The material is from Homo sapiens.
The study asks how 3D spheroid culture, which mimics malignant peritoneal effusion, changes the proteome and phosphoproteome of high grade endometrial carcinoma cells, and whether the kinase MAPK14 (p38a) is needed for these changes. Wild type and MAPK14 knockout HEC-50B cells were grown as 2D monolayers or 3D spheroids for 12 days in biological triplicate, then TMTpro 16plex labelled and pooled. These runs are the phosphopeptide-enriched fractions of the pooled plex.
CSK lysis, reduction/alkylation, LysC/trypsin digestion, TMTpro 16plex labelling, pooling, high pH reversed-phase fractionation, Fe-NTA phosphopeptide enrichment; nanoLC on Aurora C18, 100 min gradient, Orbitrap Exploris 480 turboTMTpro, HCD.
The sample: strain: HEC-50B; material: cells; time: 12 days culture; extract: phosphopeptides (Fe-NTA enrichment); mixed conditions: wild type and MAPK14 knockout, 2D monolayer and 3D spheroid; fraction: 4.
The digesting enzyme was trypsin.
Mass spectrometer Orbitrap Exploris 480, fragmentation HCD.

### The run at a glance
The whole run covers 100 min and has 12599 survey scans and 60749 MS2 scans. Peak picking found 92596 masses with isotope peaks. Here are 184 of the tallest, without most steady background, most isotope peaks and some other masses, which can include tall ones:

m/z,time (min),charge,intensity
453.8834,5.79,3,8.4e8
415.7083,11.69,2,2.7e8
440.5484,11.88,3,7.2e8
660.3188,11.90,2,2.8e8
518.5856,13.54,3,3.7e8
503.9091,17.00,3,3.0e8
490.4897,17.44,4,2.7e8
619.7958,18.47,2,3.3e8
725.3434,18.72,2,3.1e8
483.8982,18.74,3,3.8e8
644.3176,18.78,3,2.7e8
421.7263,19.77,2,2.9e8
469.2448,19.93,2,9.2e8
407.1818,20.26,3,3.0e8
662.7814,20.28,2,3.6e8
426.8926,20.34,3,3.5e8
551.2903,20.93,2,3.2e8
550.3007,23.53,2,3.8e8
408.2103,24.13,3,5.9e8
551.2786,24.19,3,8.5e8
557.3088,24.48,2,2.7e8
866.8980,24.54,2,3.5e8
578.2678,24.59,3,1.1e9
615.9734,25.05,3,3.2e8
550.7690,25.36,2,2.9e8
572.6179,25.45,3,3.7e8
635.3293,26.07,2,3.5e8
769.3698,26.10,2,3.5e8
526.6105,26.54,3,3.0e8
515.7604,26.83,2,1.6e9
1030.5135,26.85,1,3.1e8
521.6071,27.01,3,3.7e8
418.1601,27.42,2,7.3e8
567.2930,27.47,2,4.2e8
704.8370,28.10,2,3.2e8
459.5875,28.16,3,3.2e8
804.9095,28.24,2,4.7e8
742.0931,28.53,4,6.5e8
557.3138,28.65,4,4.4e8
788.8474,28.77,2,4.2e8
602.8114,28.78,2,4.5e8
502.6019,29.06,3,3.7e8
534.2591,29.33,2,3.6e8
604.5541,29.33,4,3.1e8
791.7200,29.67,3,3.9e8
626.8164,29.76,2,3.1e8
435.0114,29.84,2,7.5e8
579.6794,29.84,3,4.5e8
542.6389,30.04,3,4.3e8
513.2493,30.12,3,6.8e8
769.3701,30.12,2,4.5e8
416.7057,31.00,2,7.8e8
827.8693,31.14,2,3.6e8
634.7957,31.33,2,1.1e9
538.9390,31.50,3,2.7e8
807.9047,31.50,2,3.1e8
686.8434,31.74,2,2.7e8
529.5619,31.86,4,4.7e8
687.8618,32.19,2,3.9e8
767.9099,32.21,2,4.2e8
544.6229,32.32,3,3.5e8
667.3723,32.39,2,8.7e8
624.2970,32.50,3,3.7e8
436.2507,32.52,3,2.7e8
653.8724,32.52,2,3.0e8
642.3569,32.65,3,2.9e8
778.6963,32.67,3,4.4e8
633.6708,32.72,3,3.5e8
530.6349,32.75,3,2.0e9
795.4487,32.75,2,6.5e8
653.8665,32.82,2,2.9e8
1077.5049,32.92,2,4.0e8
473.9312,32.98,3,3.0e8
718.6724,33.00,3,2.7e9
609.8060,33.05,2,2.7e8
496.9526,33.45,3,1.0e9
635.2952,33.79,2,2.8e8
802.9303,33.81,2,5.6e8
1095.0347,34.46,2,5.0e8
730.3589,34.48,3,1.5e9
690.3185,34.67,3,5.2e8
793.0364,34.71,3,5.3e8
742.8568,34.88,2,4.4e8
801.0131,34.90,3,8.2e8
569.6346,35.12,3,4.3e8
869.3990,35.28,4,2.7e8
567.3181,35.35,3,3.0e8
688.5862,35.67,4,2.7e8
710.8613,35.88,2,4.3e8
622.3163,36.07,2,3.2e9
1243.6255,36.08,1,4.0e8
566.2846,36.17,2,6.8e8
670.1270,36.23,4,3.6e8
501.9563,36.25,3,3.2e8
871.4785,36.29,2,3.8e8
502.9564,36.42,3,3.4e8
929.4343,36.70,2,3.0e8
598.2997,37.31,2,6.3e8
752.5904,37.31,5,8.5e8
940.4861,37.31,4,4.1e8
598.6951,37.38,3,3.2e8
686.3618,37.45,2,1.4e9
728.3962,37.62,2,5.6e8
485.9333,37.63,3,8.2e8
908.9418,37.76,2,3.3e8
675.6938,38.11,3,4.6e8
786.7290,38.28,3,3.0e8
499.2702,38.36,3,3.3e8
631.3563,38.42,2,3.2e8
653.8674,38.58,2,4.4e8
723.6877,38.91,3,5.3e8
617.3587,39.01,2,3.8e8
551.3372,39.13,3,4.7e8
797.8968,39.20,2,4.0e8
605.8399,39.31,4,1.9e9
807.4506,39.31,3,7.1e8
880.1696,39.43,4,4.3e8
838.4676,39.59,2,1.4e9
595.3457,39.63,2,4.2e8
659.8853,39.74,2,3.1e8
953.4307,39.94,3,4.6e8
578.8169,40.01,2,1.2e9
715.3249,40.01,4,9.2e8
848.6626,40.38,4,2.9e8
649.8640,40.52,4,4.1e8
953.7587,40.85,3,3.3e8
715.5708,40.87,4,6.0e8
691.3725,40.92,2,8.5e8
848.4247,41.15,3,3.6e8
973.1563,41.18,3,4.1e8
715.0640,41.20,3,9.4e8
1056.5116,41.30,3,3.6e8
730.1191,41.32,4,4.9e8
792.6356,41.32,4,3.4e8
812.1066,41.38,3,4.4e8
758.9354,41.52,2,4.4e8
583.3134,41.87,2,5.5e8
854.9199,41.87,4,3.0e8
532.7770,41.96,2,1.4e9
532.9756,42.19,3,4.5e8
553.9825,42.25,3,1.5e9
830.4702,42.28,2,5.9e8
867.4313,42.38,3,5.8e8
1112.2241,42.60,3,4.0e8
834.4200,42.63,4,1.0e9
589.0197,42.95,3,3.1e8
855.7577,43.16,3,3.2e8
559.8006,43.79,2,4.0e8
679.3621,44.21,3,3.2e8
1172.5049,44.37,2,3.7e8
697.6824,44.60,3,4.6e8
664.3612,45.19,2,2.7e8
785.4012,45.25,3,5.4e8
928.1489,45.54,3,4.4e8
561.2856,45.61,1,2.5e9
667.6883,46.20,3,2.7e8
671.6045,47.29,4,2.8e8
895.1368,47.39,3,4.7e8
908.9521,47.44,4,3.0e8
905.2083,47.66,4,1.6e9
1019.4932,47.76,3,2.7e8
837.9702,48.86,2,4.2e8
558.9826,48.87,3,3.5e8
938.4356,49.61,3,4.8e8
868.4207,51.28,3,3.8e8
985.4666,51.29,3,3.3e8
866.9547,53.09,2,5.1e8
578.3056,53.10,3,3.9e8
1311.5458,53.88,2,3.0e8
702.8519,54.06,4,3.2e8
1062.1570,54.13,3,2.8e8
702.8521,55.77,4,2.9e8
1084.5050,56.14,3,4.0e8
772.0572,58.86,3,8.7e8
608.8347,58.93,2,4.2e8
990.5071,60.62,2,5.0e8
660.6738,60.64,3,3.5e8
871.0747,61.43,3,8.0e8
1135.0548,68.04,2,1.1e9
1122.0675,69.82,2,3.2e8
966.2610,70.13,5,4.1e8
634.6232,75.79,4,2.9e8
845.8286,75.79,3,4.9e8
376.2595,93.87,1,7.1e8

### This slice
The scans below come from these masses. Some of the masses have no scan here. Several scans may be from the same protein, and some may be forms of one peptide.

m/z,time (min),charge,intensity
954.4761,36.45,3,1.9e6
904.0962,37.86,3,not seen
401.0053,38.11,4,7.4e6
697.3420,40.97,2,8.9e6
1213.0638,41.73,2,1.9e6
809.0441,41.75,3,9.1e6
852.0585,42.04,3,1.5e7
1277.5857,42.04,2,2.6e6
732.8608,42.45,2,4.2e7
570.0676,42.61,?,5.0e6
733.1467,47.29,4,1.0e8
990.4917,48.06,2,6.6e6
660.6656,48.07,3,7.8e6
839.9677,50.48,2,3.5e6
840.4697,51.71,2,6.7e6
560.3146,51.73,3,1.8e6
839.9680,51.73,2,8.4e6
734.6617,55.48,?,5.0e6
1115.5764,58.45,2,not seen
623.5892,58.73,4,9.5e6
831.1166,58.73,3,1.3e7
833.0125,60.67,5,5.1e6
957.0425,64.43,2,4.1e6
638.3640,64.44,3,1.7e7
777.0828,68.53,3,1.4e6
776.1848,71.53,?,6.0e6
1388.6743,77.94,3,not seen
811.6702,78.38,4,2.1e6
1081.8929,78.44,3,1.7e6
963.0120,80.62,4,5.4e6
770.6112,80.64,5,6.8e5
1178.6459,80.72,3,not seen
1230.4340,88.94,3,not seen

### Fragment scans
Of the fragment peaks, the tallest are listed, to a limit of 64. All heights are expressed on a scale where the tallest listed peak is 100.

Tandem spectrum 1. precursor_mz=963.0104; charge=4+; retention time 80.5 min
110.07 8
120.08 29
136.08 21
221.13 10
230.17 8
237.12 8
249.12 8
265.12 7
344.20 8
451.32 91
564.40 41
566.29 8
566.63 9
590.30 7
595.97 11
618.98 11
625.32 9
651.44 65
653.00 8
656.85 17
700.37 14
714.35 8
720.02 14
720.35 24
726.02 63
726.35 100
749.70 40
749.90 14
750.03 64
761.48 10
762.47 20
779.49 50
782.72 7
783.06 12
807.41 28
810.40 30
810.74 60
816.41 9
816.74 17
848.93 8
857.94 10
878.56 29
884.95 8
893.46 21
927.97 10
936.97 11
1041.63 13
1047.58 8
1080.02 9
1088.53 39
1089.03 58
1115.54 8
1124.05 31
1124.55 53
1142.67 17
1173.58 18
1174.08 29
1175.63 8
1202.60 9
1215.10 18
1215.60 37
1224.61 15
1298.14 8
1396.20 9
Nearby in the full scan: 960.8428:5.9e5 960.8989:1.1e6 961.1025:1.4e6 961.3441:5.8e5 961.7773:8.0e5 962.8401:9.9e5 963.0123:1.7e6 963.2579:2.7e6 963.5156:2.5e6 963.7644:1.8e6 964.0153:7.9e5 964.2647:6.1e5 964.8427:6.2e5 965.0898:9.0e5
Rank 1: (+304.21)-SRQELEQHSVDTASTSDAVTFITYVQSLK(+304.21)
Certainty: 99%
Protein: Cytoplasmic dynein 1 heavy chain 1 (DYNC1H1, Q14204)
Assigned peaks: b17 3+ 13C = 726.35 | y1 = 451.32 | y3 = 651.44 | b18 3+ 13C = 750.03 | b17 3+ = 726.02 | b17 2+ 13C = 1089.03 | b18 2+ 13C = 1124.55 | y4 = 779.49 | y2 = 564.40 | b18 3+ = 749.70 | b17 2+ = 1088.53 | b20-NH3 2+ = 1215.60 | b18 2+ = 1124.05 | b19 2+ 13C = 1174.08 | y5 = 878.56 | imm F = 120.08 | b11 2+ = 807.41 | imm Y = 136.08 | b13 2+ = 893.46 | y4-NH3 = 762.47 | b20-H2O 2+ = 1215.10 | b19 2+ = 1173.58 | b20 3+ 13C = 816.74 | b8 2+ = 656.85 | y7 = 1142.67 | b10 2+ = 749.90 | b9 2+ = 700.37 | y6 = 1041.63 | b19 3+ 13C = 783.06 | b13 3+ = 595.97 | b14 2+ = 936.97 | b14-H2O 2+ = 927.97 | int. TF-CO = 221.13 | b12 2+ = 857.94 | y4-H2O = 761.48 | b20 3+ = 816.41 | b17-NH3 2+ = 1080.02 | b23-NH3 2+ = 1396.20 | b18-NH3 2+ = 1115.54 | imm H = 110.07 | b13-NH3 2+ = 884.95 | b7 = 1175.63 | b6 = 1047.58 | b12-H2O 2+ = 848.93 | int. TY-CO = 237.12 | int. TF = 249.12 | b19 3+ = 782.72 | int. TY = 265.12

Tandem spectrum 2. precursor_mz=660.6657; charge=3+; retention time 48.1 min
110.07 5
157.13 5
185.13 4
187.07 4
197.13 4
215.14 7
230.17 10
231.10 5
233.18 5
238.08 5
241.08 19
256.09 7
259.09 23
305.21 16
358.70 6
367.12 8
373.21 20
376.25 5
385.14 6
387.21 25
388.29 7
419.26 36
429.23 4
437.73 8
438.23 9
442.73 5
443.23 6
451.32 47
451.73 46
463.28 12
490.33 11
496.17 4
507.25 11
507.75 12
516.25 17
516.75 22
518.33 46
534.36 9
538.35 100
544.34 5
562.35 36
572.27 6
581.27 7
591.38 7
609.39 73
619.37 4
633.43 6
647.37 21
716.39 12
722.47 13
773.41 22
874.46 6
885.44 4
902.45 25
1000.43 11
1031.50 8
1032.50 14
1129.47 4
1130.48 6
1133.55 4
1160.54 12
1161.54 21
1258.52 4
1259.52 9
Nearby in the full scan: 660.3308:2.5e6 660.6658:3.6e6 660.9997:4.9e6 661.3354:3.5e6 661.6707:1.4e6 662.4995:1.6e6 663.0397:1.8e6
Rank 1: (+304.21)-NVES(+79.97)GEEELASK(+304.21)
Certainty: 99%
Protein: Serine/threonine-protein phosphatase PGAM5, mitochondrial (PGAM5, Q96HS1)
Assigned peaks: y2 = 538.35 | y3 = 609.39 | y1 = 451.32 | b2 = 518.33 | b1 = 419.26 | b6-H3PO4 = 902.45 | int. EE = 259.09 | b5-H3PO4 = 773.41 | b3 = 647.37 | int. EE-H2O = 241.08 | intact tag = 305.21 | y4 = 722.47 | b4-H3PO4 = 716.39 | b8-H3PO4 = 1160.54 | a2 = 490.33 | b6 = 1000.43 | b7-H3PO4 = 1031.50 | y3-H2O = 591.38 | int. EE-CO = 231.10 | int. LA-CO = 157.13 | int. GE = 187.07 | b8 = 1258.52 | b7 = 1129.47 | int. LA = 185.13 | a3 = 619.37

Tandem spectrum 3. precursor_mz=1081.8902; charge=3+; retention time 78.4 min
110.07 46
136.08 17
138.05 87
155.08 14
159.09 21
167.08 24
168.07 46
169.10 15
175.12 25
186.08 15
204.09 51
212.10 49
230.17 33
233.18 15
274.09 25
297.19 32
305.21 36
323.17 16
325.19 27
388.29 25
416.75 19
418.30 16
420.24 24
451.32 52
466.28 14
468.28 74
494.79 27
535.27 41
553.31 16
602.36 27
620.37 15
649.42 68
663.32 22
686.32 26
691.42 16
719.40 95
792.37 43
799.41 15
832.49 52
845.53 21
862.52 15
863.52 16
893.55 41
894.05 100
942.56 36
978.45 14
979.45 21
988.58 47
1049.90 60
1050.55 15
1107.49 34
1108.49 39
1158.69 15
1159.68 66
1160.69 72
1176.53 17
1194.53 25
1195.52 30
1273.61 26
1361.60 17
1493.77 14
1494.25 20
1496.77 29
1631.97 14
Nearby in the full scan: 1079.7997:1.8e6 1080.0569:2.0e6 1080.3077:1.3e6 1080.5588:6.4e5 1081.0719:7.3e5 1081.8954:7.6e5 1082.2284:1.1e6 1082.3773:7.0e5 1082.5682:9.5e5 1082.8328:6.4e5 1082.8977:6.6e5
Rank 1: (+304.21)-DDQEWESPS(+79.97)PPK(+304.21)PTVFISGVIAR
Certainty: 85%
Could also be: (+304.21)-DDQEWES(+79.97)PSPPK(+304.21)PTVFISGVIAR, probability 10%
Protein: Death-associated protein 1 (DAP, P51397)
Assigned peaks (first sequence): y11 13C = 1160.69 | y11 = 1159.68 | b4 = 792.37 | y14 2+ = 893.55 | b2 = 535.27 | b6 13C = 1108.49 | intact tag = 305.21 | b6 = 1107.49 | b7 13C = 1195.52 | y6 = 602.36 | y1 = 175.12 | b7 = 1194.53 | b1 = 420.24 | b3 = 663.32 | imm W = 159.09 | b7-H2O = 1176.53 | y8 13C = 863.52 | y8 = 862.52 | b5 = 978.45

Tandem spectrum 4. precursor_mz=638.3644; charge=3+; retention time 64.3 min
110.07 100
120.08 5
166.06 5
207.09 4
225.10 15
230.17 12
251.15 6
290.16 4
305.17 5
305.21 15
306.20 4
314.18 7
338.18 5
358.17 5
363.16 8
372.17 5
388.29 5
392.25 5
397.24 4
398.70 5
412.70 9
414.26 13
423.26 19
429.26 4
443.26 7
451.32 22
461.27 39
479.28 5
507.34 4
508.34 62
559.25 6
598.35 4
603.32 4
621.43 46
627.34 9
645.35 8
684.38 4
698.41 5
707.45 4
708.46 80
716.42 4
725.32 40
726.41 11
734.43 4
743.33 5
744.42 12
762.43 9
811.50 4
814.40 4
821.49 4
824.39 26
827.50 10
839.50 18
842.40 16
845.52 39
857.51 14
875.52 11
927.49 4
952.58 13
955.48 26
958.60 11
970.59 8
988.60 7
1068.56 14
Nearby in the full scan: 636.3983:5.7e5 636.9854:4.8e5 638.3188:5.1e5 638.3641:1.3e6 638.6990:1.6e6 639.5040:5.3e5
Rank 1: (+304.21)-SS(+79.97)PSVLIHSLGK(+304.21)
Certainty: 98%
Protein: Ankycorbin (RAI14, Q9P0K7)
Assigned peaks: imm H = 110.07 | y4 = 708.46 | y2 = 508.34 | y3 = 621.43 | b4-H2O = 725.32 | b2-H3PO4 = 461.27 | y5 = 845.52 | b5-H2O = 824.39 | b6 = 955.48 | y1 = 451.32 | y5 2+ = 423.26 | b5 = 842.40 | int. HS = 225.10 | intact tag = 305.21 | b7 = 1068.56 | b6-H3PO4 = 857.51 | y5-H2O 2+ = 414.26 | b5-H3PO4 = 744.42 | y6 = 958.60 | y5-H2O = 827.50 | b4-H3PO4 = 645.35 | b7-H3PO4 = 970.59 | int. IH = 251.15 | b2 = 559.25 | b4 = 743.33 | b1 = 392.25 | int. IHS = 338.18 | a6 = 927.49 | int. PSVL = 397.24 | a5 = 814.40 | int. HS-H2O = 207.09 | b8 2+ = 603.32

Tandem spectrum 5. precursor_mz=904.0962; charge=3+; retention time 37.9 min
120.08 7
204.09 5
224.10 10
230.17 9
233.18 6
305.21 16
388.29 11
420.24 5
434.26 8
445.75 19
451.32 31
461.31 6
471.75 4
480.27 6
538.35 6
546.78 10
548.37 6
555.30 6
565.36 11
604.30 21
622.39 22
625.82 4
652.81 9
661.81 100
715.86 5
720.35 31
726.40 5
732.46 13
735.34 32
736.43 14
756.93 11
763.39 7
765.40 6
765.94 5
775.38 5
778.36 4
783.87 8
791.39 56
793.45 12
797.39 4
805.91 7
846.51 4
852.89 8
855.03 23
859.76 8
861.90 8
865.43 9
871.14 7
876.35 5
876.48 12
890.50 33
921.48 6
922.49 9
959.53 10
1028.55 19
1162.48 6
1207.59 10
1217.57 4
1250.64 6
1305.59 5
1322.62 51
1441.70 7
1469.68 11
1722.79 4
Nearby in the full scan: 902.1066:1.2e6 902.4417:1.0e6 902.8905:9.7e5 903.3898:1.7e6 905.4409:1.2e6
Rank 1: (+304.21)-REGNTTEDDFPSS(+79.97)PGNGNK(+304.21)
Certainty: 98%
Protein: Pre-mRNA-splicing regulator WTAP (WTAP, Q15007)
Assigned peaks: b9 2+ = 661.81 | b9 = 1322.62 | y6 = 890.50 | b10 2+ = 735.34 | y1 = 451.32 | y3 = 622.39 | b8 2+ = 604.30 | y6 2+ = 445.75 | intact tag = 305.21 | y4 = 736.43 | y5 = 793.45 | y2 = 565.36 | b10 = 1469.68 | b7 2+ = 546.78 | y7-H3PO4 = 959.53 | b8 = 1207.59 | b9-H2O 2+ = 652.81 | b11 2+ = 783.87 | b13-H3PO4 2+ = 861.90 | imm F = 120.08 | b1 = 461.31 | y7-H3PO4 2+ = 480.27 | b9-NH3 = 1305.59 | b13-H3PO4 = 1722.79

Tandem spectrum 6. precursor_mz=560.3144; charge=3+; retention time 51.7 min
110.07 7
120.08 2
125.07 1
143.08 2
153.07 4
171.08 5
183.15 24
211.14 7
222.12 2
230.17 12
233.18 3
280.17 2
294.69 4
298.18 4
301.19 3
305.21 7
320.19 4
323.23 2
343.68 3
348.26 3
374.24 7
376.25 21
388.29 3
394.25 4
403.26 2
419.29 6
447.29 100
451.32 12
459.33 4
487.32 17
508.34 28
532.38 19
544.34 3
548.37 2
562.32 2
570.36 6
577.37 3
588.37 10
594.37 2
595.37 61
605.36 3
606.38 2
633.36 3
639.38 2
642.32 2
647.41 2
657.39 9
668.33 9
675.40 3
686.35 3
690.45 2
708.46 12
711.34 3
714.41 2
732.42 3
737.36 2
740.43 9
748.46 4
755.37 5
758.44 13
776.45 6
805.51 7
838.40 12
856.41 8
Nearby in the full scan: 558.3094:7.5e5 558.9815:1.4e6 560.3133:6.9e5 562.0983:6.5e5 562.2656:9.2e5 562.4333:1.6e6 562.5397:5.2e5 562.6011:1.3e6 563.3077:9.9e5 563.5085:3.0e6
Rank 1: (+304.21)-S(+79.97)ITSTPLSGK(+304.21)
Certainty: 99%
Protein: Ankycorbin (RAI14, Q9P0K7)
Assigned peaks: y3 = 595.37 | y2 = 508.34 | b2-H3PO4 = 487.32 | y4 = 708.46 | y1 = 451.32 | b3-H3PO4 = 588.37 | b3-H2O = 668.33 | b5-H2O = 856.41 | intact tag = 305.21 | y5 = 805.51 | b5-H3PO4 = 776.45 | b4-H2O = 755.37 | int. PLS = 298.18 | y5-H2O 2+ = 394.25 | y3-H2O = 577.37 | b4-H3PO4 = 675.40 | b3 = 686.35 | y5 2+ = 403.26 | y4-H2O = 690.45 | int. PLS-H2O = 280.17

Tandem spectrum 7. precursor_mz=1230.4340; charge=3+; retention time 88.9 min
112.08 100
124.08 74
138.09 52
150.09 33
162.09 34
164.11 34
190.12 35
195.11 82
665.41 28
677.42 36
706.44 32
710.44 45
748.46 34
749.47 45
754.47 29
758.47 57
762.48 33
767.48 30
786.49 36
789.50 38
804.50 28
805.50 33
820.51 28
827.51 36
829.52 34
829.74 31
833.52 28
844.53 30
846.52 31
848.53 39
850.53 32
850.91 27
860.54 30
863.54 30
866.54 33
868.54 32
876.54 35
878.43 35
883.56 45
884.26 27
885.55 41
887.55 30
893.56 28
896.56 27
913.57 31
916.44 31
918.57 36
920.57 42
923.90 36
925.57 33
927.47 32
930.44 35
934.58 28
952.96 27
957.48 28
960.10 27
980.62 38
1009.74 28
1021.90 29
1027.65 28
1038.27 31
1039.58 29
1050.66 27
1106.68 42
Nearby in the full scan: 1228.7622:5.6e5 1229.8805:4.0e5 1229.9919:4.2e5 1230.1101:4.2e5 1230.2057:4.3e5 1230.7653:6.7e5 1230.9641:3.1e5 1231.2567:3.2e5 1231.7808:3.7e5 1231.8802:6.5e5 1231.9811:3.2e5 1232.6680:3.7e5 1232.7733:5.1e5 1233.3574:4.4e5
Rank 1: unknown

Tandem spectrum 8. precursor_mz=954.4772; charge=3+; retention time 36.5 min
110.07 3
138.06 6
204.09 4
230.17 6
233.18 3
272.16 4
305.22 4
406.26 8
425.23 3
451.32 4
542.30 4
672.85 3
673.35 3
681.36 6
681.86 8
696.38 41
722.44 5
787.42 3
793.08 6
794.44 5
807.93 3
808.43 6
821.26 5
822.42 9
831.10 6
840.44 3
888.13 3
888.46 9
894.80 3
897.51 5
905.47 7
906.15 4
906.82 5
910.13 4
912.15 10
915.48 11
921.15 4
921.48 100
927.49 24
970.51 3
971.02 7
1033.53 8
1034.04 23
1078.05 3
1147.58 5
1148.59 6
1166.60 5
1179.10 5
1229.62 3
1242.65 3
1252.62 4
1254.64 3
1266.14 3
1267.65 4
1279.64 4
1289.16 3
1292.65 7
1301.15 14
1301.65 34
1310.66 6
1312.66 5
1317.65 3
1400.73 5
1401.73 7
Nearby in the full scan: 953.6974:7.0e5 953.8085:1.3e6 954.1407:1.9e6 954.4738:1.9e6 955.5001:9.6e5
Rank 1: (+304.21)-TTTAAGSSHSRPGVPVEGS(+79.97)PGRNPGV picked at isotope +2
Certainty: 90%
Protein: Metal transporter CNNM3 (CNNM3, Q8NE01)
Assigned peaks: prec-H3PO4 3+ 13C = 921.48 | y7 = 696.38 | b19-H3PO4 2+ 13C = 1034.04 | y9-H3PO4 = 822.42 | b19-H3PO4 2+ = 1033.53 | b1 = 406.26 | b11 2+ 13C = 681.86 | b17 2+ 13C = 971.02 | y15-H3PO4 13C = 1401.73 | b14 2+ 13C = 808.43 | b11 2+ = 681.36 | y12-H3PO4 13C = 1148.59 | y15-H3PO4 = 1400.73 | y12-H3PO4 = 1147.58 | y3 = 272.16 | intact tag = 305.22 | prec-H3PO4 3+ = 921.15 | y5 = 542.30 | b14 2+ = 807.93 | b11-NH3 2+ 13C = 673.35 | b11-NH3 2+ = 672.85 | imm H = 110.07 | int. PGRN = 425.23 | b17 2+ = 970.51

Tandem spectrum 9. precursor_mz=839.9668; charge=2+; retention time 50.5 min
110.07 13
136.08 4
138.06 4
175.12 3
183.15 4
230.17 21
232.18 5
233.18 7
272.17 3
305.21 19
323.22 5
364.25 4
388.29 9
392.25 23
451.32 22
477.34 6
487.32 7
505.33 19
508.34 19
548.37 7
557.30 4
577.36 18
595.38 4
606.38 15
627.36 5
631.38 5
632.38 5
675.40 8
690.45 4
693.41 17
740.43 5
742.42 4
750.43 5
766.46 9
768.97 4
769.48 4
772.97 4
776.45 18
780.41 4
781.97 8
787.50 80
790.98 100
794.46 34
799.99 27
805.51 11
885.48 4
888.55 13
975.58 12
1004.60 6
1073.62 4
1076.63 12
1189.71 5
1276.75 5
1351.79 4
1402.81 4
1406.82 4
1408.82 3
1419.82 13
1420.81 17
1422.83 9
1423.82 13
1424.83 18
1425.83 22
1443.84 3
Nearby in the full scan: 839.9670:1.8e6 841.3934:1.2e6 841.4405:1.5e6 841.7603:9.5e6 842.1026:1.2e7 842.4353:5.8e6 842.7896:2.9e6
Rank 1: (+304.21)-SITSTPLS(+79.97)GK(+304.21)
Certainty: 99%
Protein: Ankycorbin (RAI14, Q9P0K7)
Assigned peaks: prec-H3PO4 2+ = 790.98 | y5-H3PO4 = 787.50 | b5 = 794.46 | b1 = 392.25 | y1 = 451.32 | intact tag = 305.21 | b2 = 505.33 | y2 = 508.34 | b5-H2O = 776.45 | y3-H3PO4 = 577.36 | b4 = 693.41 | b3 = 606.38 | y6-H3PO4 = 888.55 | y8-H3PO4 = 1076.63 | y7-H3PO4 = 975.58 | a5 = 766.46 | b4-H2O = 675.40 | b2-H2O = 487.32 | a2 = 477.34 | b7 = 1004.60 | y9-H3PO4 = 1189.71 | a1 = 364.25 | y4-H3PO4 = 690.45 | y5 = 885.48 | b8-H3PO4 = 1073.62

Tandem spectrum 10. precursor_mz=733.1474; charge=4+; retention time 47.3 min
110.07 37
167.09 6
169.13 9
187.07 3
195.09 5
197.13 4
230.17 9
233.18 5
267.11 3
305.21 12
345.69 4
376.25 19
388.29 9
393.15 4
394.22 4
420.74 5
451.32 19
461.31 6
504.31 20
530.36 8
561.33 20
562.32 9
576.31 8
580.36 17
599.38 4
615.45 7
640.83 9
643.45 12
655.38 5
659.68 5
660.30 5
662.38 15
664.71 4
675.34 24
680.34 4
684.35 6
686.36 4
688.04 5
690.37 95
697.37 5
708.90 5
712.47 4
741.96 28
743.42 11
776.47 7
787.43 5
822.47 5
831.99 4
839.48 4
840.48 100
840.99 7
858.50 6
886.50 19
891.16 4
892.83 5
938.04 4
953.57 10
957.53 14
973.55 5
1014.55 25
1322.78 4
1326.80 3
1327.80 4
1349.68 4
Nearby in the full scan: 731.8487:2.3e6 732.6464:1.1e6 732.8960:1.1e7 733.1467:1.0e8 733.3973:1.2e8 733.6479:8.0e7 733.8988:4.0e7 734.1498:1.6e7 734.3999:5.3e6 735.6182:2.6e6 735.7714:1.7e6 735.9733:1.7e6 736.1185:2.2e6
Rank 1: (+304.21)-AQGEPVAGHES(+79.97)PK(+304.21)IPYEK(+304.21)
Certainty: 99%
Protein: Protein transport protein Sec31A (SEC31A, O94979)
Assigned peaks: y4 = 840.48 | b4 = 690.37 | imm H = 110.07 | y7 2+ = 741.96 | b8 = 1014.55 | b11-H3PO4 2+ = 675.34 | b2 = 504.31 | b3 = 561.33 | b6 = 886.50 | y1 = 451.32 | b1 = 376.25 | y2 = 580.36 | a4 = 662.38 | b7 = 957.53 | int. PK(+304.21)I = 643.45 | intact tag = 305.21 | y3 = 743.42 | y5 = 953.57 | b10 2+ = 640.83 | int. PV-CO = 169.13 | b9 2+ = 576.31 | int. PK(+304.21) = 530.36 | y8-H3PO4 2+ = 776.47 | y9-H3PO4 2+ = 840.99 | a6 = 858.50 | int. GH-CO = 167.09 | y12-H3PO4 2+ = 973.55 | b5 = 787.43 | int. GH = 195.09 | b13 3+ = 659.68 | y4-H2O = 822.47 | y4 2+ = 420.74 | b14 3+ = 697.37 | y11-H3PO4 2+ = 938.04 | b11-H3PO4 = 1349.68 | int. PV = 197.13 | int. GE = 187.07 | int. HE = 267.11

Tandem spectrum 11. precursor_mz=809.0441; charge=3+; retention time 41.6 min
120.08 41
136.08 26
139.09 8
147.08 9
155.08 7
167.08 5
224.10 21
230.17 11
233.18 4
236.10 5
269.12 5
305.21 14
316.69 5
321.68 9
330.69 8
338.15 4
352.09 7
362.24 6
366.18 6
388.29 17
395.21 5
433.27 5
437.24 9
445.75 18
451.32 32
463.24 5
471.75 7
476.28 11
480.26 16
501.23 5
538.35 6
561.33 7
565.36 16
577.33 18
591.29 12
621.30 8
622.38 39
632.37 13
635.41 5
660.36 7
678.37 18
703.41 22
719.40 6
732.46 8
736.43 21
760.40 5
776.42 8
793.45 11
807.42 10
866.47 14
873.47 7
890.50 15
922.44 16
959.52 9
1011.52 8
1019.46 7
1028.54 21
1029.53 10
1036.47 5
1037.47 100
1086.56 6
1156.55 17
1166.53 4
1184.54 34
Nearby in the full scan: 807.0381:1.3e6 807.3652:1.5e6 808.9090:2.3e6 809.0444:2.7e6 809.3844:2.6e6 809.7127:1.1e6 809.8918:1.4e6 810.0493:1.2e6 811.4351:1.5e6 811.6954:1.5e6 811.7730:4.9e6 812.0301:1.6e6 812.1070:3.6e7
Compared with scan 5, this peptide measures about 285.16 Da lighter. Recurring here: scan 5's y1, y2, y3, y4, y5, y6 and y6 2+. Moved by the same mass: that scan's b8 to 922.44 (b6 here), b9 to 1037.47 (b7 here), b10 to 1184.54 (b8 here).
Rank 1: (+304.21)-GNTTEDDFPSS(+79.97)PGNGNK(+304.21)
Certainty: 95%
Could also be: (+304.21)-GNTTEDDFPS(+79.97)SPGNGNK(+304.21), probability 5%
Protein: Pre-mRNA-splicing regulator WTAP (WTAP, Q15007)
Assigned peaks (first sequence): b7 = 1037.47 | imm F = 120.08 | y3 = 622.38 | b8 = 1184.54 | y1 = 451.32 | y4 = 736.43 | y6 2+ = 445.75 | b4 = 678.37 | b3 = 577.33 | a8 = 1156.55 | y7-H3PO4 2+ = 480.26 | b6 = 922.44 | y2 = 565.36 | y6 = 890.50 | intact tag = 305.21 | y5 = 793.45 | b2 = 476.28 | b5 = 807.42 | y6-NH3 2+ = 437.24 | y7-H3PO4 = 959.52 | y9 2+ = 621.30 | y5-NH3 = 776.42 | b4-H2O = 660.36 | b7-H2O = 1019.46 | int. PSS(+79.97) = 352.09 | y6-NH3 = 873.47 | int. PG = 155.08 | y4-NH3 = 719.40 | b1 = 362.24 | int. PGN = 269.12 | b8-H2O = 1166.53

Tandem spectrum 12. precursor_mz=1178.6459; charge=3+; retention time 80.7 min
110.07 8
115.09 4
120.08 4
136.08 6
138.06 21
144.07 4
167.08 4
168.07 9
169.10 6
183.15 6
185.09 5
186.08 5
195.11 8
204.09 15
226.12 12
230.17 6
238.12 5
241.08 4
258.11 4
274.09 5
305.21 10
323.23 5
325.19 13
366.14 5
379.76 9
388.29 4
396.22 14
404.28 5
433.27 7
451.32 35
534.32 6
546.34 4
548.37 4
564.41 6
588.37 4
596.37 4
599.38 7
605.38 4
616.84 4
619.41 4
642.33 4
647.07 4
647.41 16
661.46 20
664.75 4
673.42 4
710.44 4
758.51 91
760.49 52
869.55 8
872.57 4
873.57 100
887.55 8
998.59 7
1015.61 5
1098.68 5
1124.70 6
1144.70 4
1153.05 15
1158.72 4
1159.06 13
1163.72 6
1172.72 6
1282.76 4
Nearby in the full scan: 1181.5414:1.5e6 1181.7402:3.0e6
Rank 1: (+304.21)-QTILIPQVAYTYSTTVS(+79.97)PAVQEPPLK(+304.21) picked at isotope +1
Certainty: 50%
Could also be: (+304.21)-QTILIPQVAY(+79.97)TYSTTVSPAVQEPPLK(+304.21) picked at isotope +1, probability 15%; (+304.21)-QTILIPQVAYTYS(+79.97)TTVSPAVQEPPLK(+304.21) picked at isotope +1, probability 10%; (+304.21)-QTILIPQVAYTY(+79.97)STTVSPAVQEPPLK(+304.21) picked at isotope +1, probability 5%
Protein: Isoform 4 of Zinc finger E-box-binding homeobox 1 (ZEB1, P37275-4) (or a close relative), if the peptide is right
Assigned peaks (first sequence): b5 = 873.57 | y4 = 758.51 | b4 = 760.49 | y1 = 451.32 | y3 = 661.46 | b3 = 647.41 | int. PQVA = 396.22 | int. PQV = 325.19 | int. PQ = 226.12 | intact tag = 305.21 | y4 2+ = 379.76 | y5-H2O = 869.55 | y5 = 887.55 | int. PP = 195.11 | y6-NH3 = 998.59 | b1 = 433.27 | imm Y = 136.08 | y2 = 564.41 | b2 = 534.32 | int. PA = 169.10 | y6 = 1015.61 | b7 = 1098.68 | int. QE = 258.11 | a3 = 619.41 | y9 = 1282.76

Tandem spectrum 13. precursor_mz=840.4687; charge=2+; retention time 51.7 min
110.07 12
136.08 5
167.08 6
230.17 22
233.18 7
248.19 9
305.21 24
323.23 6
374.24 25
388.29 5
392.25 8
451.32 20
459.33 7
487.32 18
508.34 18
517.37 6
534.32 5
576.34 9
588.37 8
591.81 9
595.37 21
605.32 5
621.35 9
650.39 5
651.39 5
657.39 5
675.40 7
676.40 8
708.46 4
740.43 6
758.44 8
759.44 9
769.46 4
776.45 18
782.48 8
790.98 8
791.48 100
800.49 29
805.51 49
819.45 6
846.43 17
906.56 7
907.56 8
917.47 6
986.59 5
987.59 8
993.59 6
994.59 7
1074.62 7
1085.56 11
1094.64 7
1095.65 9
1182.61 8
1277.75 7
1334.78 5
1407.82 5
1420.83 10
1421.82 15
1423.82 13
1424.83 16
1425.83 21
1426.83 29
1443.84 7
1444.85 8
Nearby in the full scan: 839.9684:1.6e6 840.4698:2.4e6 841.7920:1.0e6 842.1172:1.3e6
Rank 1: (+304.21)-S(+79.97)ITSTPLSGK(+304.21) picked at isotope +1
Certainty: 95%
Protein: Ankycorbin (RAI14, Q9P0K7)
Assigned peaks: prec-H3PO4 2+ 13C = 791.48 | y5 = 805.51 | intact tag = 305.21 | y3 = 595.37 | y1 = 451.32 | y2 = 508.34 | b5-H3PO4 = 776.45 | b2-H3PO4 = 487.32 | y8 13C = 1095.65 | b4-H3PO4 13C = 676.40 | prec-H3PO4 2+ = 790.98 | b7-H3PO4 13C = 987.59 | b3-H3PO4 = 588.37 | y6 13C = 907.56 | b4-H3PO4 = 675.40 | y7 13C = 994.59 | y8 = 1094.64 | y6 = 906.56 | y7 = 993.59 | b7-H3PO4 = 986.59 | y4 = 708.46

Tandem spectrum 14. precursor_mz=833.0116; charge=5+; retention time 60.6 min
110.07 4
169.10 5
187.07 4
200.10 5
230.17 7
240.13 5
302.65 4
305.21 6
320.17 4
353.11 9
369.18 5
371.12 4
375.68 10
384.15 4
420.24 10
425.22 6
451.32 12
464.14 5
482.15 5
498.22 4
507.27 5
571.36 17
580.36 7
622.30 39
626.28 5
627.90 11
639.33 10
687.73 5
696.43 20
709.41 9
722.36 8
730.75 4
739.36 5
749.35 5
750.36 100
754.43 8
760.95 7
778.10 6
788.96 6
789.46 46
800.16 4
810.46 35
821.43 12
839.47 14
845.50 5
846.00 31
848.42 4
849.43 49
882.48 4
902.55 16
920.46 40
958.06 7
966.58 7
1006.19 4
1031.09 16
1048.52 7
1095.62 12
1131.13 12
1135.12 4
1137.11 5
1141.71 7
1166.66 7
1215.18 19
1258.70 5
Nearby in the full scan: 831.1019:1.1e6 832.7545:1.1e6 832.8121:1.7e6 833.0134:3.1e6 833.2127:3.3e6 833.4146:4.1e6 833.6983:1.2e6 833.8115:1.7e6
Rank 1: (+304.21)-DSDQVAQS(+79.97)DGEESPAAEEQLLGEHIK(+304.21)EEK(+304.21)
Certainty: 60%
Could also be: (+304.21)-DSDQVAQSDGEES(+79.97)PAAEEQLLGEHIK(+304.21)EEK(+304.21), probability 40%
Protein: Protein transport protein Sec31A (SEC31A, O94979)
Assigned peaks (first sequence): b4 = 750.36 | b5 = 849.43 | y8 2+ = 789.46 | b6 = 920.46 | b3 = 622.30 | y16 3+ = 810.46 | y9 2+ = 846.00 | y6 2+ = 696.43 | y16 2+ = 1215.18 | y4 2+ = 571.36 | y10 2+ = 902.55 | y12 2+ = 1031.09 | y17 3+ = 839.47 | y13 2+ = 1095.62 | y14 2+ = 1131.13 | a5 = 821.43 | y1 = 451.32 | y5 2+ = 627.90 | b1 = 420.24 | y3 = 709.41 | a4 = 722.36 | y14 3+ = 754.43 | y11-NH3 2+ = 958.06 | y2 = 580.36 | y7 2+ = 760.95 | y11 2+ = 966.58 | y15 2+ = 1166.66 | y4 = 1141.71 | b7 = 1048.52 | y15 3+ = 778.10 | intact tag = 305.21 | int. PAAEEQ = 626.28 | b2 = 507.27 | y12 3+ = 687.73 | int. AQ = 200.10 | int. PAAE = 369.18 | int. PA = 169.10 | y17 2+ = 1258.70 | int. PAA = 240.13 | int. PAAEE = 498.22 | y18 3+ = 882.48 | imm H = 110.07 | int. GE = 187.07 | y13 3+ = 730.75

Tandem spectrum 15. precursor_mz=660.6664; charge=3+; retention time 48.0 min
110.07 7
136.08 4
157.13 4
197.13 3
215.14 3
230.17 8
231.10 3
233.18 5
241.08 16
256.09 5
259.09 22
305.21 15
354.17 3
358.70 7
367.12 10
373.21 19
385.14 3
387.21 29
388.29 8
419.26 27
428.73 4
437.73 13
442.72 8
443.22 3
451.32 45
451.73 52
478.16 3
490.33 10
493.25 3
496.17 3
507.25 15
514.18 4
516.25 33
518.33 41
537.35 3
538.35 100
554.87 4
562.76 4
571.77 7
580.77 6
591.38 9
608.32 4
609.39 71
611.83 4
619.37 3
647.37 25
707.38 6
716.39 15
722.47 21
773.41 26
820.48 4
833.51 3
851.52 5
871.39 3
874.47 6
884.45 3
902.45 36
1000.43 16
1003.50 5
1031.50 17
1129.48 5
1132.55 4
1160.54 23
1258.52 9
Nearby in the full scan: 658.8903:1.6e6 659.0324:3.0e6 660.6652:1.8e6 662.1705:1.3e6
Same precursor as scan 2 and at about the same time. Shared peaks include scan 2's b3, b6, b7, b8, y1, y2, y3 and y4.
Rank 1: (+304.21)-NVES(+79.97)GEEELASK(+304.21)
Certainty: 99%
Protein: Serine/threonine-protein phosphatase PGAM5, mitochondrial (PGAM5, Q96HS1)
Assigned peaks: y2 = 538.35 | y3 = 609.39 | y1 = 451.32 | b2 = 518.33 | b6-H3PO4 = 902.45 | b1 = 419.26 | b5-H3PO4 = 773.41 | b3 = 647.37 | b8-H3PO4 = 1160.54 | int. EE = 259.09 | y4 = 722.47 | b7-H3PO4 = 1031.50 | int. EE-H2O = 241.08 | b6 = 1000.43 | intact tag = 305.21 | b4-H3PO4 = 716.39 | a2 = 490.33 | b8 = 1258.52 | y3-H2O = 591.38 | y5 = 851.52 | b7 = 1129.48 | int. EE-CO = 231.10 | b5 = 871.39 | int. EELA = 443.22 | a3 = 619.37 | y5-H2O = 833.51

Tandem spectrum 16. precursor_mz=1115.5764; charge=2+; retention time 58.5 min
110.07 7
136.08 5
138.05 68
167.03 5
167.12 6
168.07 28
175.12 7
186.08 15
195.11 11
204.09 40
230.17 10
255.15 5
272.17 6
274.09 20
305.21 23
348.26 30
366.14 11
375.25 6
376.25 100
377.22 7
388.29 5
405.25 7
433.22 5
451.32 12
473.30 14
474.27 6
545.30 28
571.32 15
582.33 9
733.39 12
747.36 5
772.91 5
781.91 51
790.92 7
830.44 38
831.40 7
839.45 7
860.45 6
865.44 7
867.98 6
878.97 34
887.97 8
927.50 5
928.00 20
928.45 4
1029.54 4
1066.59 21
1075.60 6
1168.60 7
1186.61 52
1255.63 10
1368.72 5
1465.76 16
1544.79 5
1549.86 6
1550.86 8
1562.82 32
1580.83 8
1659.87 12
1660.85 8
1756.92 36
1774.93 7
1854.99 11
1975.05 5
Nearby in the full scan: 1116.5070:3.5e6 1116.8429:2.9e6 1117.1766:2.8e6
Rank 1: (+304.21)-APPPPIS(+79.97)PTQLSDVSSPR
Certainty: 99%
Protein: Ankycorbin (RAI14, Q9P0K7)
Assigned peaks: b1 = 376.25 | y11 = 1186.61 | y15-H3PO4 2+ = 781.91 | y16-H3PO4 2+ = 830.44 | y17-H3PO4 = 1756.92 | y17-H3PO4 2+ = 878.97 | y15-H3PO4 = 1562.82 | a1 = 348.26 | y5 = 545.30 | intact tag = 305.21 | prec-H3PO4 2+ = 1066.59 | b11-H2O = 1465.76 | b2 = 473.30 | y16-H3PO4 = 1659.87 | y14-H3PO4 2+ = 733.39 | int. PP = 195.11 | y12-H3PO4 = 1255.63 | int. PPPI = 405.25 | y1 = 175.12 | y11-H2O = 1168.60 | y8 = 860.45 | int. PP-CO = 167.12 | y2 = 272.17 | y7 = 747.36 | y2-NH3 = 255.15 | y13-H3PO4 = 1368.72

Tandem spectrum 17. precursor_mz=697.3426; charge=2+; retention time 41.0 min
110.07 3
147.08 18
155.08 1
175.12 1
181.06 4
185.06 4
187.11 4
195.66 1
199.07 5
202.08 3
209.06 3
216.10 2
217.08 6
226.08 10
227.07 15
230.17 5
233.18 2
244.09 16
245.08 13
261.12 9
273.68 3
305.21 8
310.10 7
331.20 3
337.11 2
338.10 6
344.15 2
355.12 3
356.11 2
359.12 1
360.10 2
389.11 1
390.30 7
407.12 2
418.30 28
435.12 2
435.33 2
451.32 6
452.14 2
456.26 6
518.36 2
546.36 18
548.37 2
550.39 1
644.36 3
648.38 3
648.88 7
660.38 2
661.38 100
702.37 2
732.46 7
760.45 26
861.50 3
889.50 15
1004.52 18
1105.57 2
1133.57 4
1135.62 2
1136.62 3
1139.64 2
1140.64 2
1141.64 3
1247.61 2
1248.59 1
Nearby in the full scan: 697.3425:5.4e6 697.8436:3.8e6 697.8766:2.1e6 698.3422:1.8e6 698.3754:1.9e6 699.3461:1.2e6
Rank 1: (+304.21)-LQDVEDENQ
Certainty: 99%
Protein: 14-3-3 protein epsilon (YWHAE, P62258)
Assigned peaks: b3 = 661.38 | b1 = 418.30 | b4 = 760.45 | y1 = 147.08 | b6 = 1004.52 | b2 = 546.36 | y2-NH3 = 244.09 | int. ED-H2O = 227.07 | b5 = 889.50 | int. ED = 245.08 | y2 = 261.12 | intact tag = 305.21 | a4 = 732.46 | a1 = 390.30 | int. ED-CO = 217.08 | b7 = 1133.57 | b3-NH3 = 644.36 | a5 = 861.50 | a2 = 518.36 | a7 = 1105.57 | int. DVE = 344.15 | b8 = 1247.61 | int. DEN = 359.12

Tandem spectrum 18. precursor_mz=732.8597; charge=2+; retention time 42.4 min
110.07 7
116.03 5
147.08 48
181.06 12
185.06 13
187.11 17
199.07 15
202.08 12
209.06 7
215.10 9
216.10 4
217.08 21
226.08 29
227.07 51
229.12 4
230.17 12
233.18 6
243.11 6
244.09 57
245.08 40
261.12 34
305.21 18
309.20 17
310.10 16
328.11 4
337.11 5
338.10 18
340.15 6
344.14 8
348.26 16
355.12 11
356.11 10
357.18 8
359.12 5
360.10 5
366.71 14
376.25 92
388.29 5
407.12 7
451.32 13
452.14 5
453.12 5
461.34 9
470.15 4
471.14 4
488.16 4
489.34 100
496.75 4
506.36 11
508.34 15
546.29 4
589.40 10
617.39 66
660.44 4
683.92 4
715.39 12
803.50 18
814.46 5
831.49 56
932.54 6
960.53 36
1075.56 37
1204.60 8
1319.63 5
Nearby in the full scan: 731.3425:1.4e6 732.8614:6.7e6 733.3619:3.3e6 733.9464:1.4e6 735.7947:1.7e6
Relative to scan 17, this peptide measures about 71.03 Da heavier. Shared peaks include scan 17's y1 and y2. Moved by the same mass: that scan's b1 to 489.34 (b2 here), b2 to 617.39 (b3 here), b4 to 831.49 (b5 here), b5 to 960.53 (b6 here), b6 to 1075.56 (b7 here).
Rank 1: (+304.21)-ALQDVEDENQ
Certainty: 99%
Protein: 14-3-3 protein epsilon (YWHAE, P62258)
Assigned peaks: b2 = 489.34 | b1 = 376.25 | b3 = 617.39 | y2-NH3 = 244.09 | b5 = 831.49 | int. ED-H2O = 227.07 | y1 = 147.08 | int. ED = 245.08 | b7 = 1075.56 | b6 = 960.53 | y2 = 261.12 | int. ED-CO = 217.08 | a5 = 803.50 | intact tag = 305.21 | int. DV-CO = 187.11 | a1 = 348.26 | b4-NH3 = 715.39 | a3 = 589.40 | a2 = 461.34 | int. DV = 215.10 | int. DVE = 344.14 | int. LQD = 357.18 | b8 = 1204.60 | a6 = 932.54 | y2-H2O = 243.11 | int. DEN = 359.12 | b5-NH3 = 814.46 | int. VE = 229.12 | y4-NH3 = 488.16

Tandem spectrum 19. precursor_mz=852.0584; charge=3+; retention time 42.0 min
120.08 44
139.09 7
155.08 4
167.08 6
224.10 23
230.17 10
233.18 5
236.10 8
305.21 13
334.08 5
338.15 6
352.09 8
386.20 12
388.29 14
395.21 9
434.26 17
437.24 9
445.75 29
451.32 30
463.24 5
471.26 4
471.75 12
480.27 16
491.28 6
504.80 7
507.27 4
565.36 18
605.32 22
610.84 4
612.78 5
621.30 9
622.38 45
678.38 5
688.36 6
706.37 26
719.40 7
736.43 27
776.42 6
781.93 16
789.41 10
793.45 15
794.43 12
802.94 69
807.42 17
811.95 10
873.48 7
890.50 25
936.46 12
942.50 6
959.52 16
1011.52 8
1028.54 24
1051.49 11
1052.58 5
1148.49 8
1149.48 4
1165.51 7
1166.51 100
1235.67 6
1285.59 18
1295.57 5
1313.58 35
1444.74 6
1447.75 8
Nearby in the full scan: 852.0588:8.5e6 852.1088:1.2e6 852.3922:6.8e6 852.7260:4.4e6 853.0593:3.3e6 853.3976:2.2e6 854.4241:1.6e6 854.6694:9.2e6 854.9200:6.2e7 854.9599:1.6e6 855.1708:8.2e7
Compared with scan 11, this peptide measures about 129.04 Da heavier. Recurring here: that scan's y1, y2, y3, y4, y5, y6, y6 2+ and y9 2+. Moved by the same mass: that scan's b1 to 491.28 (b2 here), b2 to 605.32 (b3 here), b3 to 706.37 (b4 here), b4 to 807.42 (b5 here), b5 to 936.46 (b6 here).
Rank 1: (+304.21)-EGNTTEDDFPSS(+79.97)PGNGNK(+304.21)
Certainty: 98%
Protein: Pre-mRNA-splicing regulator WTAP (WTAP, Q15007)
Assigned peaks: b8 = 1166.51 | y3 = 622.38 | imm F = 120.08 | b9 = 1313.58 | y1 = 451.32 | y6 2+ = 445.75 | y4 = 736.43 | b4 = 706.37 | y6 = 890.50 | b3 = 605.32 | a9 = 1285.59 | y2 = 565.36 | b5 = 807.42 | b1 = 434.26 | y7-H3PO4 2+ = 480.27 | y7-H3PO4 = 959.52 | y5 = 793.45 | intact tag = 305.21 | b6 = 936.46 | b7 = 1051.49 | b5-H2O = 789.41 | y6-NH3 2+ = 437.24 | y9 2+ = 621.30 | int. PSS(+79.97) = 352.09 | y6-NH3 = 873.48 | y4-NH3 = 719.40 | y5-NH3 = 776.42 | b4-H2O = 688.36 | b2 = 491.28 | int. PSS(+79.97)-H2O = 334.08 | y9-NH3 2+ = 612.78 | a4 = 678.38 | b9-H2O = 1295.57 | b8-NH3 = 1149.48 | int. PG = 155.08

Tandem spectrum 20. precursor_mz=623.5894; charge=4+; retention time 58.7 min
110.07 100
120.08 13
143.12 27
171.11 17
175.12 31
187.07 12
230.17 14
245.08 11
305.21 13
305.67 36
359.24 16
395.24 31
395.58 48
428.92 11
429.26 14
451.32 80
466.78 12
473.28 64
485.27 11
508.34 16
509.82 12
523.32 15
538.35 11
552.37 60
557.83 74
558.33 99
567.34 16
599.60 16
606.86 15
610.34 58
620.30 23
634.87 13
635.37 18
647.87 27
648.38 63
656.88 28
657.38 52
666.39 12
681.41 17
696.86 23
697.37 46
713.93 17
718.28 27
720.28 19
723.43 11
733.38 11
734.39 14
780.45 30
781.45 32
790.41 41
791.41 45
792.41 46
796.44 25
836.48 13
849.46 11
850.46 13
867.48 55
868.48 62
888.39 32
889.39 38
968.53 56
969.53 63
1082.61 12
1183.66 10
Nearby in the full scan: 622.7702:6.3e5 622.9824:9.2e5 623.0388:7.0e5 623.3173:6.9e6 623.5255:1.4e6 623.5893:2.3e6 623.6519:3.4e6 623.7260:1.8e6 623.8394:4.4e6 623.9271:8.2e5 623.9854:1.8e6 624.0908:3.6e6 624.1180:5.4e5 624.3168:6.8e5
Rank 1: (+304.21)-LREQTLS(+79.97)PTITSGLHNIAR
Certainty: 99%
Protein: Protein transport protein Sec31A (SEC31A, O94979)
Assigned peaks: imm H = 110.07 | b7-H3PO4 2+ 13C = 558.33 | b7-H3PO4 2+ = 557.83 | y4 = 473.28 | y9 13C = 969.53 | y5 = 610.34 | y9 = 968.53 | y8 = 867.48 | y5 2+ = 305.67 | y1 = 175.12 | y7 = 780.45 | b9-H3PO4 2+ = 656.88 | b9-H2O 2+ = 696.86 | y3 = 359.24 | b6 2+ = 523.32 | intact tag = 305.21 | b5 2+ = 466.78 | y8-H2O = 849.46 | y6 = 723.43

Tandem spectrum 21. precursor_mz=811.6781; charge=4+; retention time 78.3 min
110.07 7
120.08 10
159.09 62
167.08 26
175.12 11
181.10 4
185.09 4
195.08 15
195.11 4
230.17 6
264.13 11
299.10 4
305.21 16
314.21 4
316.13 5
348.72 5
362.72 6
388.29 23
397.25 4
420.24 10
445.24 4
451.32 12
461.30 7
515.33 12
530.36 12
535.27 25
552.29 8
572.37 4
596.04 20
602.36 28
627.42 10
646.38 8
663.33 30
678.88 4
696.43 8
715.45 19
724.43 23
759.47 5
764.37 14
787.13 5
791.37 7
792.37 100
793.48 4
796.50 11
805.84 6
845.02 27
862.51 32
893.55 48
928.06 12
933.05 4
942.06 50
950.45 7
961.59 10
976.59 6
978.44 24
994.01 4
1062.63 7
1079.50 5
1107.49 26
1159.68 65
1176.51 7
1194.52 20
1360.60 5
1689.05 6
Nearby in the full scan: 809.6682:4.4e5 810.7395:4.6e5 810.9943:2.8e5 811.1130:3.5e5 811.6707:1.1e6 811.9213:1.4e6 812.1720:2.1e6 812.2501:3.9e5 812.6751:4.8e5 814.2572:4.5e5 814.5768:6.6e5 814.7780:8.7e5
Same neutral mass as scan 3, in a different charge state and at about the same time. Recurring here: scan 3's b5, b6, b7, y1, y6, y8, y11 and y14 2+.
Rank 1: (+304.21)-DDQEWESPS(+79.97)PPK(+304.21)PTVFISGVIAR
Certainty: 90%
Protein: Death-associated protein 1 (DAP, P51397)
Assigned peaks: b4 = 792.37 | y11 = 1159.68 | imm W = 159.09 | y14 2+ = 893.55 | y8 = 862.51 | b3 = 663.33 | y6 = 602.36 | y13 2+ = 845.02 | b6 = 1107.49 | int. SP-H2O = 167.08 | b2 = 535.27 | b5 = 978.44 | b7 = 1194.52 | y14 3+ = 596.04 | y7 = 715.45 | intact tag = 305.21 | a4 = 764.37 | int. PK(+304.21) = 530.36 | y5 = 515.33 | y15-H3PO4 2+ = 928.06 | y12 2+ = 796.50 | y1 = 175.12 | imm F = 120.08 | y9 = 961.59 | int. PPK(+304.21) = 627.42 | b1 = 420.24 | b7-H2O = 1176.51 | y10 = 1062.63 | a5 = 950.45 | y16-H3PO4 2+ = 976.59 | y13 = 1689.05 | int. EW = 316.13 | a6 = 1079.50 | b9-H3PO4 = 1360.60 | int. SP = 185.09 | b12-H3PO4 2+ = 994.01 | int. PP = 195.11 | int. PTVF = 445.24

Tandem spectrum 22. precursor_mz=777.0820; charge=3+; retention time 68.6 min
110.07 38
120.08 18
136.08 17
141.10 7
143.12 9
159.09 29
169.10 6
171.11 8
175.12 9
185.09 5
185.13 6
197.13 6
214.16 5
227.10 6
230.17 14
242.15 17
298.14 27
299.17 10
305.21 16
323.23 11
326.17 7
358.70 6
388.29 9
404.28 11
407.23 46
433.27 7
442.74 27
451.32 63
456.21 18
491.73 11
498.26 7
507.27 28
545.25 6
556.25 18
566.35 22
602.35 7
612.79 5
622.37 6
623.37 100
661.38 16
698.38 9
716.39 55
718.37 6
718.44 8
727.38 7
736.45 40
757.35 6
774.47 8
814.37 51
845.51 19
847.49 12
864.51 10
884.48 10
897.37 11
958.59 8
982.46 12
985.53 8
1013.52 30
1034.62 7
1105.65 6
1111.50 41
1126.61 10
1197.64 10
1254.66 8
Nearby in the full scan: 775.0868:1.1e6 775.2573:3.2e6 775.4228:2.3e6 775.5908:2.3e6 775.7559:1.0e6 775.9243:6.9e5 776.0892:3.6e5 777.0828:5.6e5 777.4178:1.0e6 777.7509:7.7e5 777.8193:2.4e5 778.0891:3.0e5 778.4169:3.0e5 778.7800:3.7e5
Rank 1: (+304.21)-VS(+79.97)EGGPAEIAGLQIGDK(+304.21)
Certainty: 99%
Protein: Tax1-binding protein 3 (TAX1BP3, O14907)
Assigned peaks: y3 = 623.37 | y1 = 451.32 | b5-H3PO4 = 716.39 | b5 = 814.37 | b8 = 1111.50 | y4 = 736.45 | b8-H3PO4 = 1013.52 | int. PAE = 298.14 | y2 = 566.35 | int. LQ = 242.15 | intact tag = 305.21 | b7 = 982.46 | y5-NH3 = 847.49 | b1 = 404.28 | b9-H3PO4 = 1126.61 | y5 = 864.51 | b7-H3PO4 = 884.48 | int. GLQ = 299.17 | b10-H3PO4 = 1197.64 | int. GL-CO = 143.12 | b11-H3PO4 = 1254.66 | y4-H2O = 718.44 | int. GL = 171.11 | int. PA-CO = 141.10 | y7 = 1034.62 | b3-H3PO4 = 602.35 | y8 = 1105.65 | int. PA = 169.10 | b4 = 757.35 | int. IA = 185.13 | int. LQ-CO = 214.16

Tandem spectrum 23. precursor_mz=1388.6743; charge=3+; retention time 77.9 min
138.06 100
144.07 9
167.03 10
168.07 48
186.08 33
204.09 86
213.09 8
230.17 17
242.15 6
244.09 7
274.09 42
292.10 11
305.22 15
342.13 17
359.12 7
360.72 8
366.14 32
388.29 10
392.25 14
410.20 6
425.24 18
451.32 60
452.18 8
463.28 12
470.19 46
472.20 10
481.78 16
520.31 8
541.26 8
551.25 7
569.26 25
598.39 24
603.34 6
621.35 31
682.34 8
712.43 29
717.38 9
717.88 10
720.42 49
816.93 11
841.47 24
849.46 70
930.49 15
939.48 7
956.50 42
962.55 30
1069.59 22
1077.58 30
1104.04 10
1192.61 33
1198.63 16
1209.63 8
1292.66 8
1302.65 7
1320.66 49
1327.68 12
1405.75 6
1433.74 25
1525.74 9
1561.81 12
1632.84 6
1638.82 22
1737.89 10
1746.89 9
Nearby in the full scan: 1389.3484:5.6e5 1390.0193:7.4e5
Rank 1: (+304.21)-SAGTVELDDQIQANLPDEQVLS(+79.97)EEEIDENFK(+304.21)
Certainty: 99%
Protein: Calpain-1 catalytic subunit (CAPN1, P07384)
Assigned peaks: b6 = 849.46 | y1 = 451.32 | b5 = 720.42 | b10 = 1320.66 | int. PDEQ = 470.19 | y5 = 956.50 | b9 = 1192.61 | b4 = 621.35 | b8 = 1077.58 | b7 = 962.55 | y3 = 712.43 | b11 = 1433.74 | int. PDEQV = 569.26 | y2 = 598.39 | y4 = 841.47 | y6 = 1069.59 | y11-H3PO4 = 1638.82 | int. PDE = 342.13 | y7 = 1198.63 | intact tag = 305.22 | b1 = 392.25 | b12 = 1561.81 | b2 = 463.28 | y8 = 1327.68 | y16-H3PO4 2+ = 1104.04 | y12-H3PO4 = 1737.89 | int. LDDQ = 472.20 | y10-H3PO4 = 1525.74 | b14 = 1746.89 | b3 = 520.31 | int. PDEQVL = 682.34 | int. PD = 213.09 | a10 = 1292.66 | b10-H2O = 1302.65 | int. DDQ = 359.12 | y5-NH3 = 939.48 | int. DQ = 244.09 | b13 = 1632.84 | b4-H2O = 603.34 | a11 = 1405.75 | int. QI = 242.15

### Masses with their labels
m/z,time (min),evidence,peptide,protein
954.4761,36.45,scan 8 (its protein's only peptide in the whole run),(+304.21)-TTTAAGSSHSRPGVPVEGS(+79.97)PGRNPGV picked at isotope +2,CNNM3 (rests on one peptide)
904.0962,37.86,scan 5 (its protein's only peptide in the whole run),(+304.21)-REGNTTEDDFPSS(+79.97)PGNGNK(+304.21),WTAP (rests on one peptide)
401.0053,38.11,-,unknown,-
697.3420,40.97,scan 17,(+304.21)-LQDVEDENQ,YWHAE
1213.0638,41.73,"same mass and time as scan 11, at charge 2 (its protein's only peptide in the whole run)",(+304.21)-GNTTEDDFPSS(+79.97)PGNGNK(+304.21) (site uncertain),WTAP (rests on one peptide)
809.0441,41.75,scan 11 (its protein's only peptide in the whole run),(+304.21)-GNTTEDDFPSS(+79.97)PGNGNK(+304.21) (site uncertain),WTAP (rests on one peptide)
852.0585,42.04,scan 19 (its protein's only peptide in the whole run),(+304.21)-EGNTTEDDFPSS(+79.97)PGNGNK(+304.21),WTAP (rests on one peptide)
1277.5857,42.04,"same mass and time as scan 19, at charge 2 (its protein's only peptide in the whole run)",(+304.21)-EGNTTEDDFPSS(+79.97)PGNGNK(+304.21),WTAP (rests on one peptide)
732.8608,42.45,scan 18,(+304.21)-ALQDVEDENQ,YWHAE
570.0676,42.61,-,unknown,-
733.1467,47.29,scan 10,(+304.21)-AQGEPVAGHES(+79.97)PK(+304.21)IPYEK(+304.21),SEC31A
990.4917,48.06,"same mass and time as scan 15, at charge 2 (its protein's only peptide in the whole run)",(+304.21)-NVES(+79.97)GEEELASK(+304.21),PGAM5 (rests on one peptide)
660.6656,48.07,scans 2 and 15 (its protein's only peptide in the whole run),(+304.21)-NVES(+79.97)GEEELASK(+304.21),PGAM5 (rests on one peptide)
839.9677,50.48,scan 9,(+304.21)-SITSTPLS(+79.97)GK(+304.21),RAI14
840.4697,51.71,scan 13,(+304.21)-S(+79.97)ITSTPLSGK(+304.21) picked at isotope +1,RAI14
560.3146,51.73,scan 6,(+304.21)-S(+79.97)ITSTPLSGK(+304.21),RAI14
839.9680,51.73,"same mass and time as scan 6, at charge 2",(+304.21)-S(+79.97)ITSTPLSGK(+304.21),RAI14
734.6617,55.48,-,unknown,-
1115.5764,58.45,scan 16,(+304.21)-APPPPIS(+79.97)PTQLSDVSSPR,RAI14
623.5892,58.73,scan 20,(+304.21)-LREQTLS(+79.97)PTITSGLHNIAR,SEC31A
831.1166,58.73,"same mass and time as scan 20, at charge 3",(+304.21)-LREQTLS(+79.97)PTITSGLHNIAR,SEC31A
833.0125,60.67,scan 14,(+304.21)-DSDQVAQS(+79.97)DGEESPAAEEQLLGEHIK(+304.21)EEK(+304.21) (site uncertain),SEC31A
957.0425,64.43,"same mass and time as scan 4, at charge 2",(+304.21)-SS(+79.97)PSVLIHSLGK(+304.21),RAI14
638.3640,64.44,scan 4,(+304.21)-SS(+79.97)PSVLIHSLGK(+304.21),RAI14
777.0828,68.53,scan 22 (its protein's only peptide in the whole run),(+304.21)-VS(+79.97)EGGPAEIAGLQIGDK(+304.21),TAX1BP3 (rests on one peptide)
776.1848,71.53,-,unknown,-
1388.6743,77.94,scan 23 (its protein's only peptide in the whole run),(+304.21)-SAGTVELDDQIQANLPDEQVLS(+79.97)EEEIDENFK(+304.21),CAPN1 (rests on one peptide)
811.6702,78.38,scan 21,(+304.21)-DDQEWESPS(+79.97)PPK(+304.21)PTVFISGVIAR,DAP
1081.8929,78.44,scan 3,(+304.21)-DDQEWESPS(+79.97)PPK(+304.21)PTVFISGVIAR (site uncertain),DAP
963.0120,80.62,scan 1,(+304.21)-SRQELEQHSVDTASTSDAVTFITYVQSLK(+304.21),DYNC1H1
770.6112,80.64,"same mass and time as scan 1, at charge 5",(+304.21)-SRQELEQHSVDTASTSDAVTFITYVQSLK(+304.21),DYNC1H1
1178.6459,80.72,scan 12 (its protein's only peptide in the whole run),(+304.21)-QTILIPQVAYTYSTTVS(+79.97)PAVQEPPLK(+304.21) picked at isotope +1 (only a guess),"ZEB1 (or a close relative), if the peptide is right (rests on one peptide)"
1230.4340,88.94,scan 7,unknown,-

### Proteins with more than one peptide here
- Scans 4, 6, 9, 13 and 16: 3 peptides of Ankycorbin (RAI14, Q9P0K7). These scans cover residues 275-302 and 411-422 of its 980 residues.
- Scans 5, 11 and 19: 3 peptides of Pre-mRNA-splicing regulator WTAP (WTAP, Q15007). These scans cover residues 294-312 of its 396 residues.
- Scans 10, 14 and 20: 3 peptides of Protein transport protein Sec31A (SEC31A, O94979). These scans cover residues 520-548, 789-806 and 1157-1175 of its 1220 residues.
- Scans 17 and 18: 2 peptides of 14-3-3 protein epsilon (YWHAE, P62258). These scans cover residues 246-255 of its 255 residues.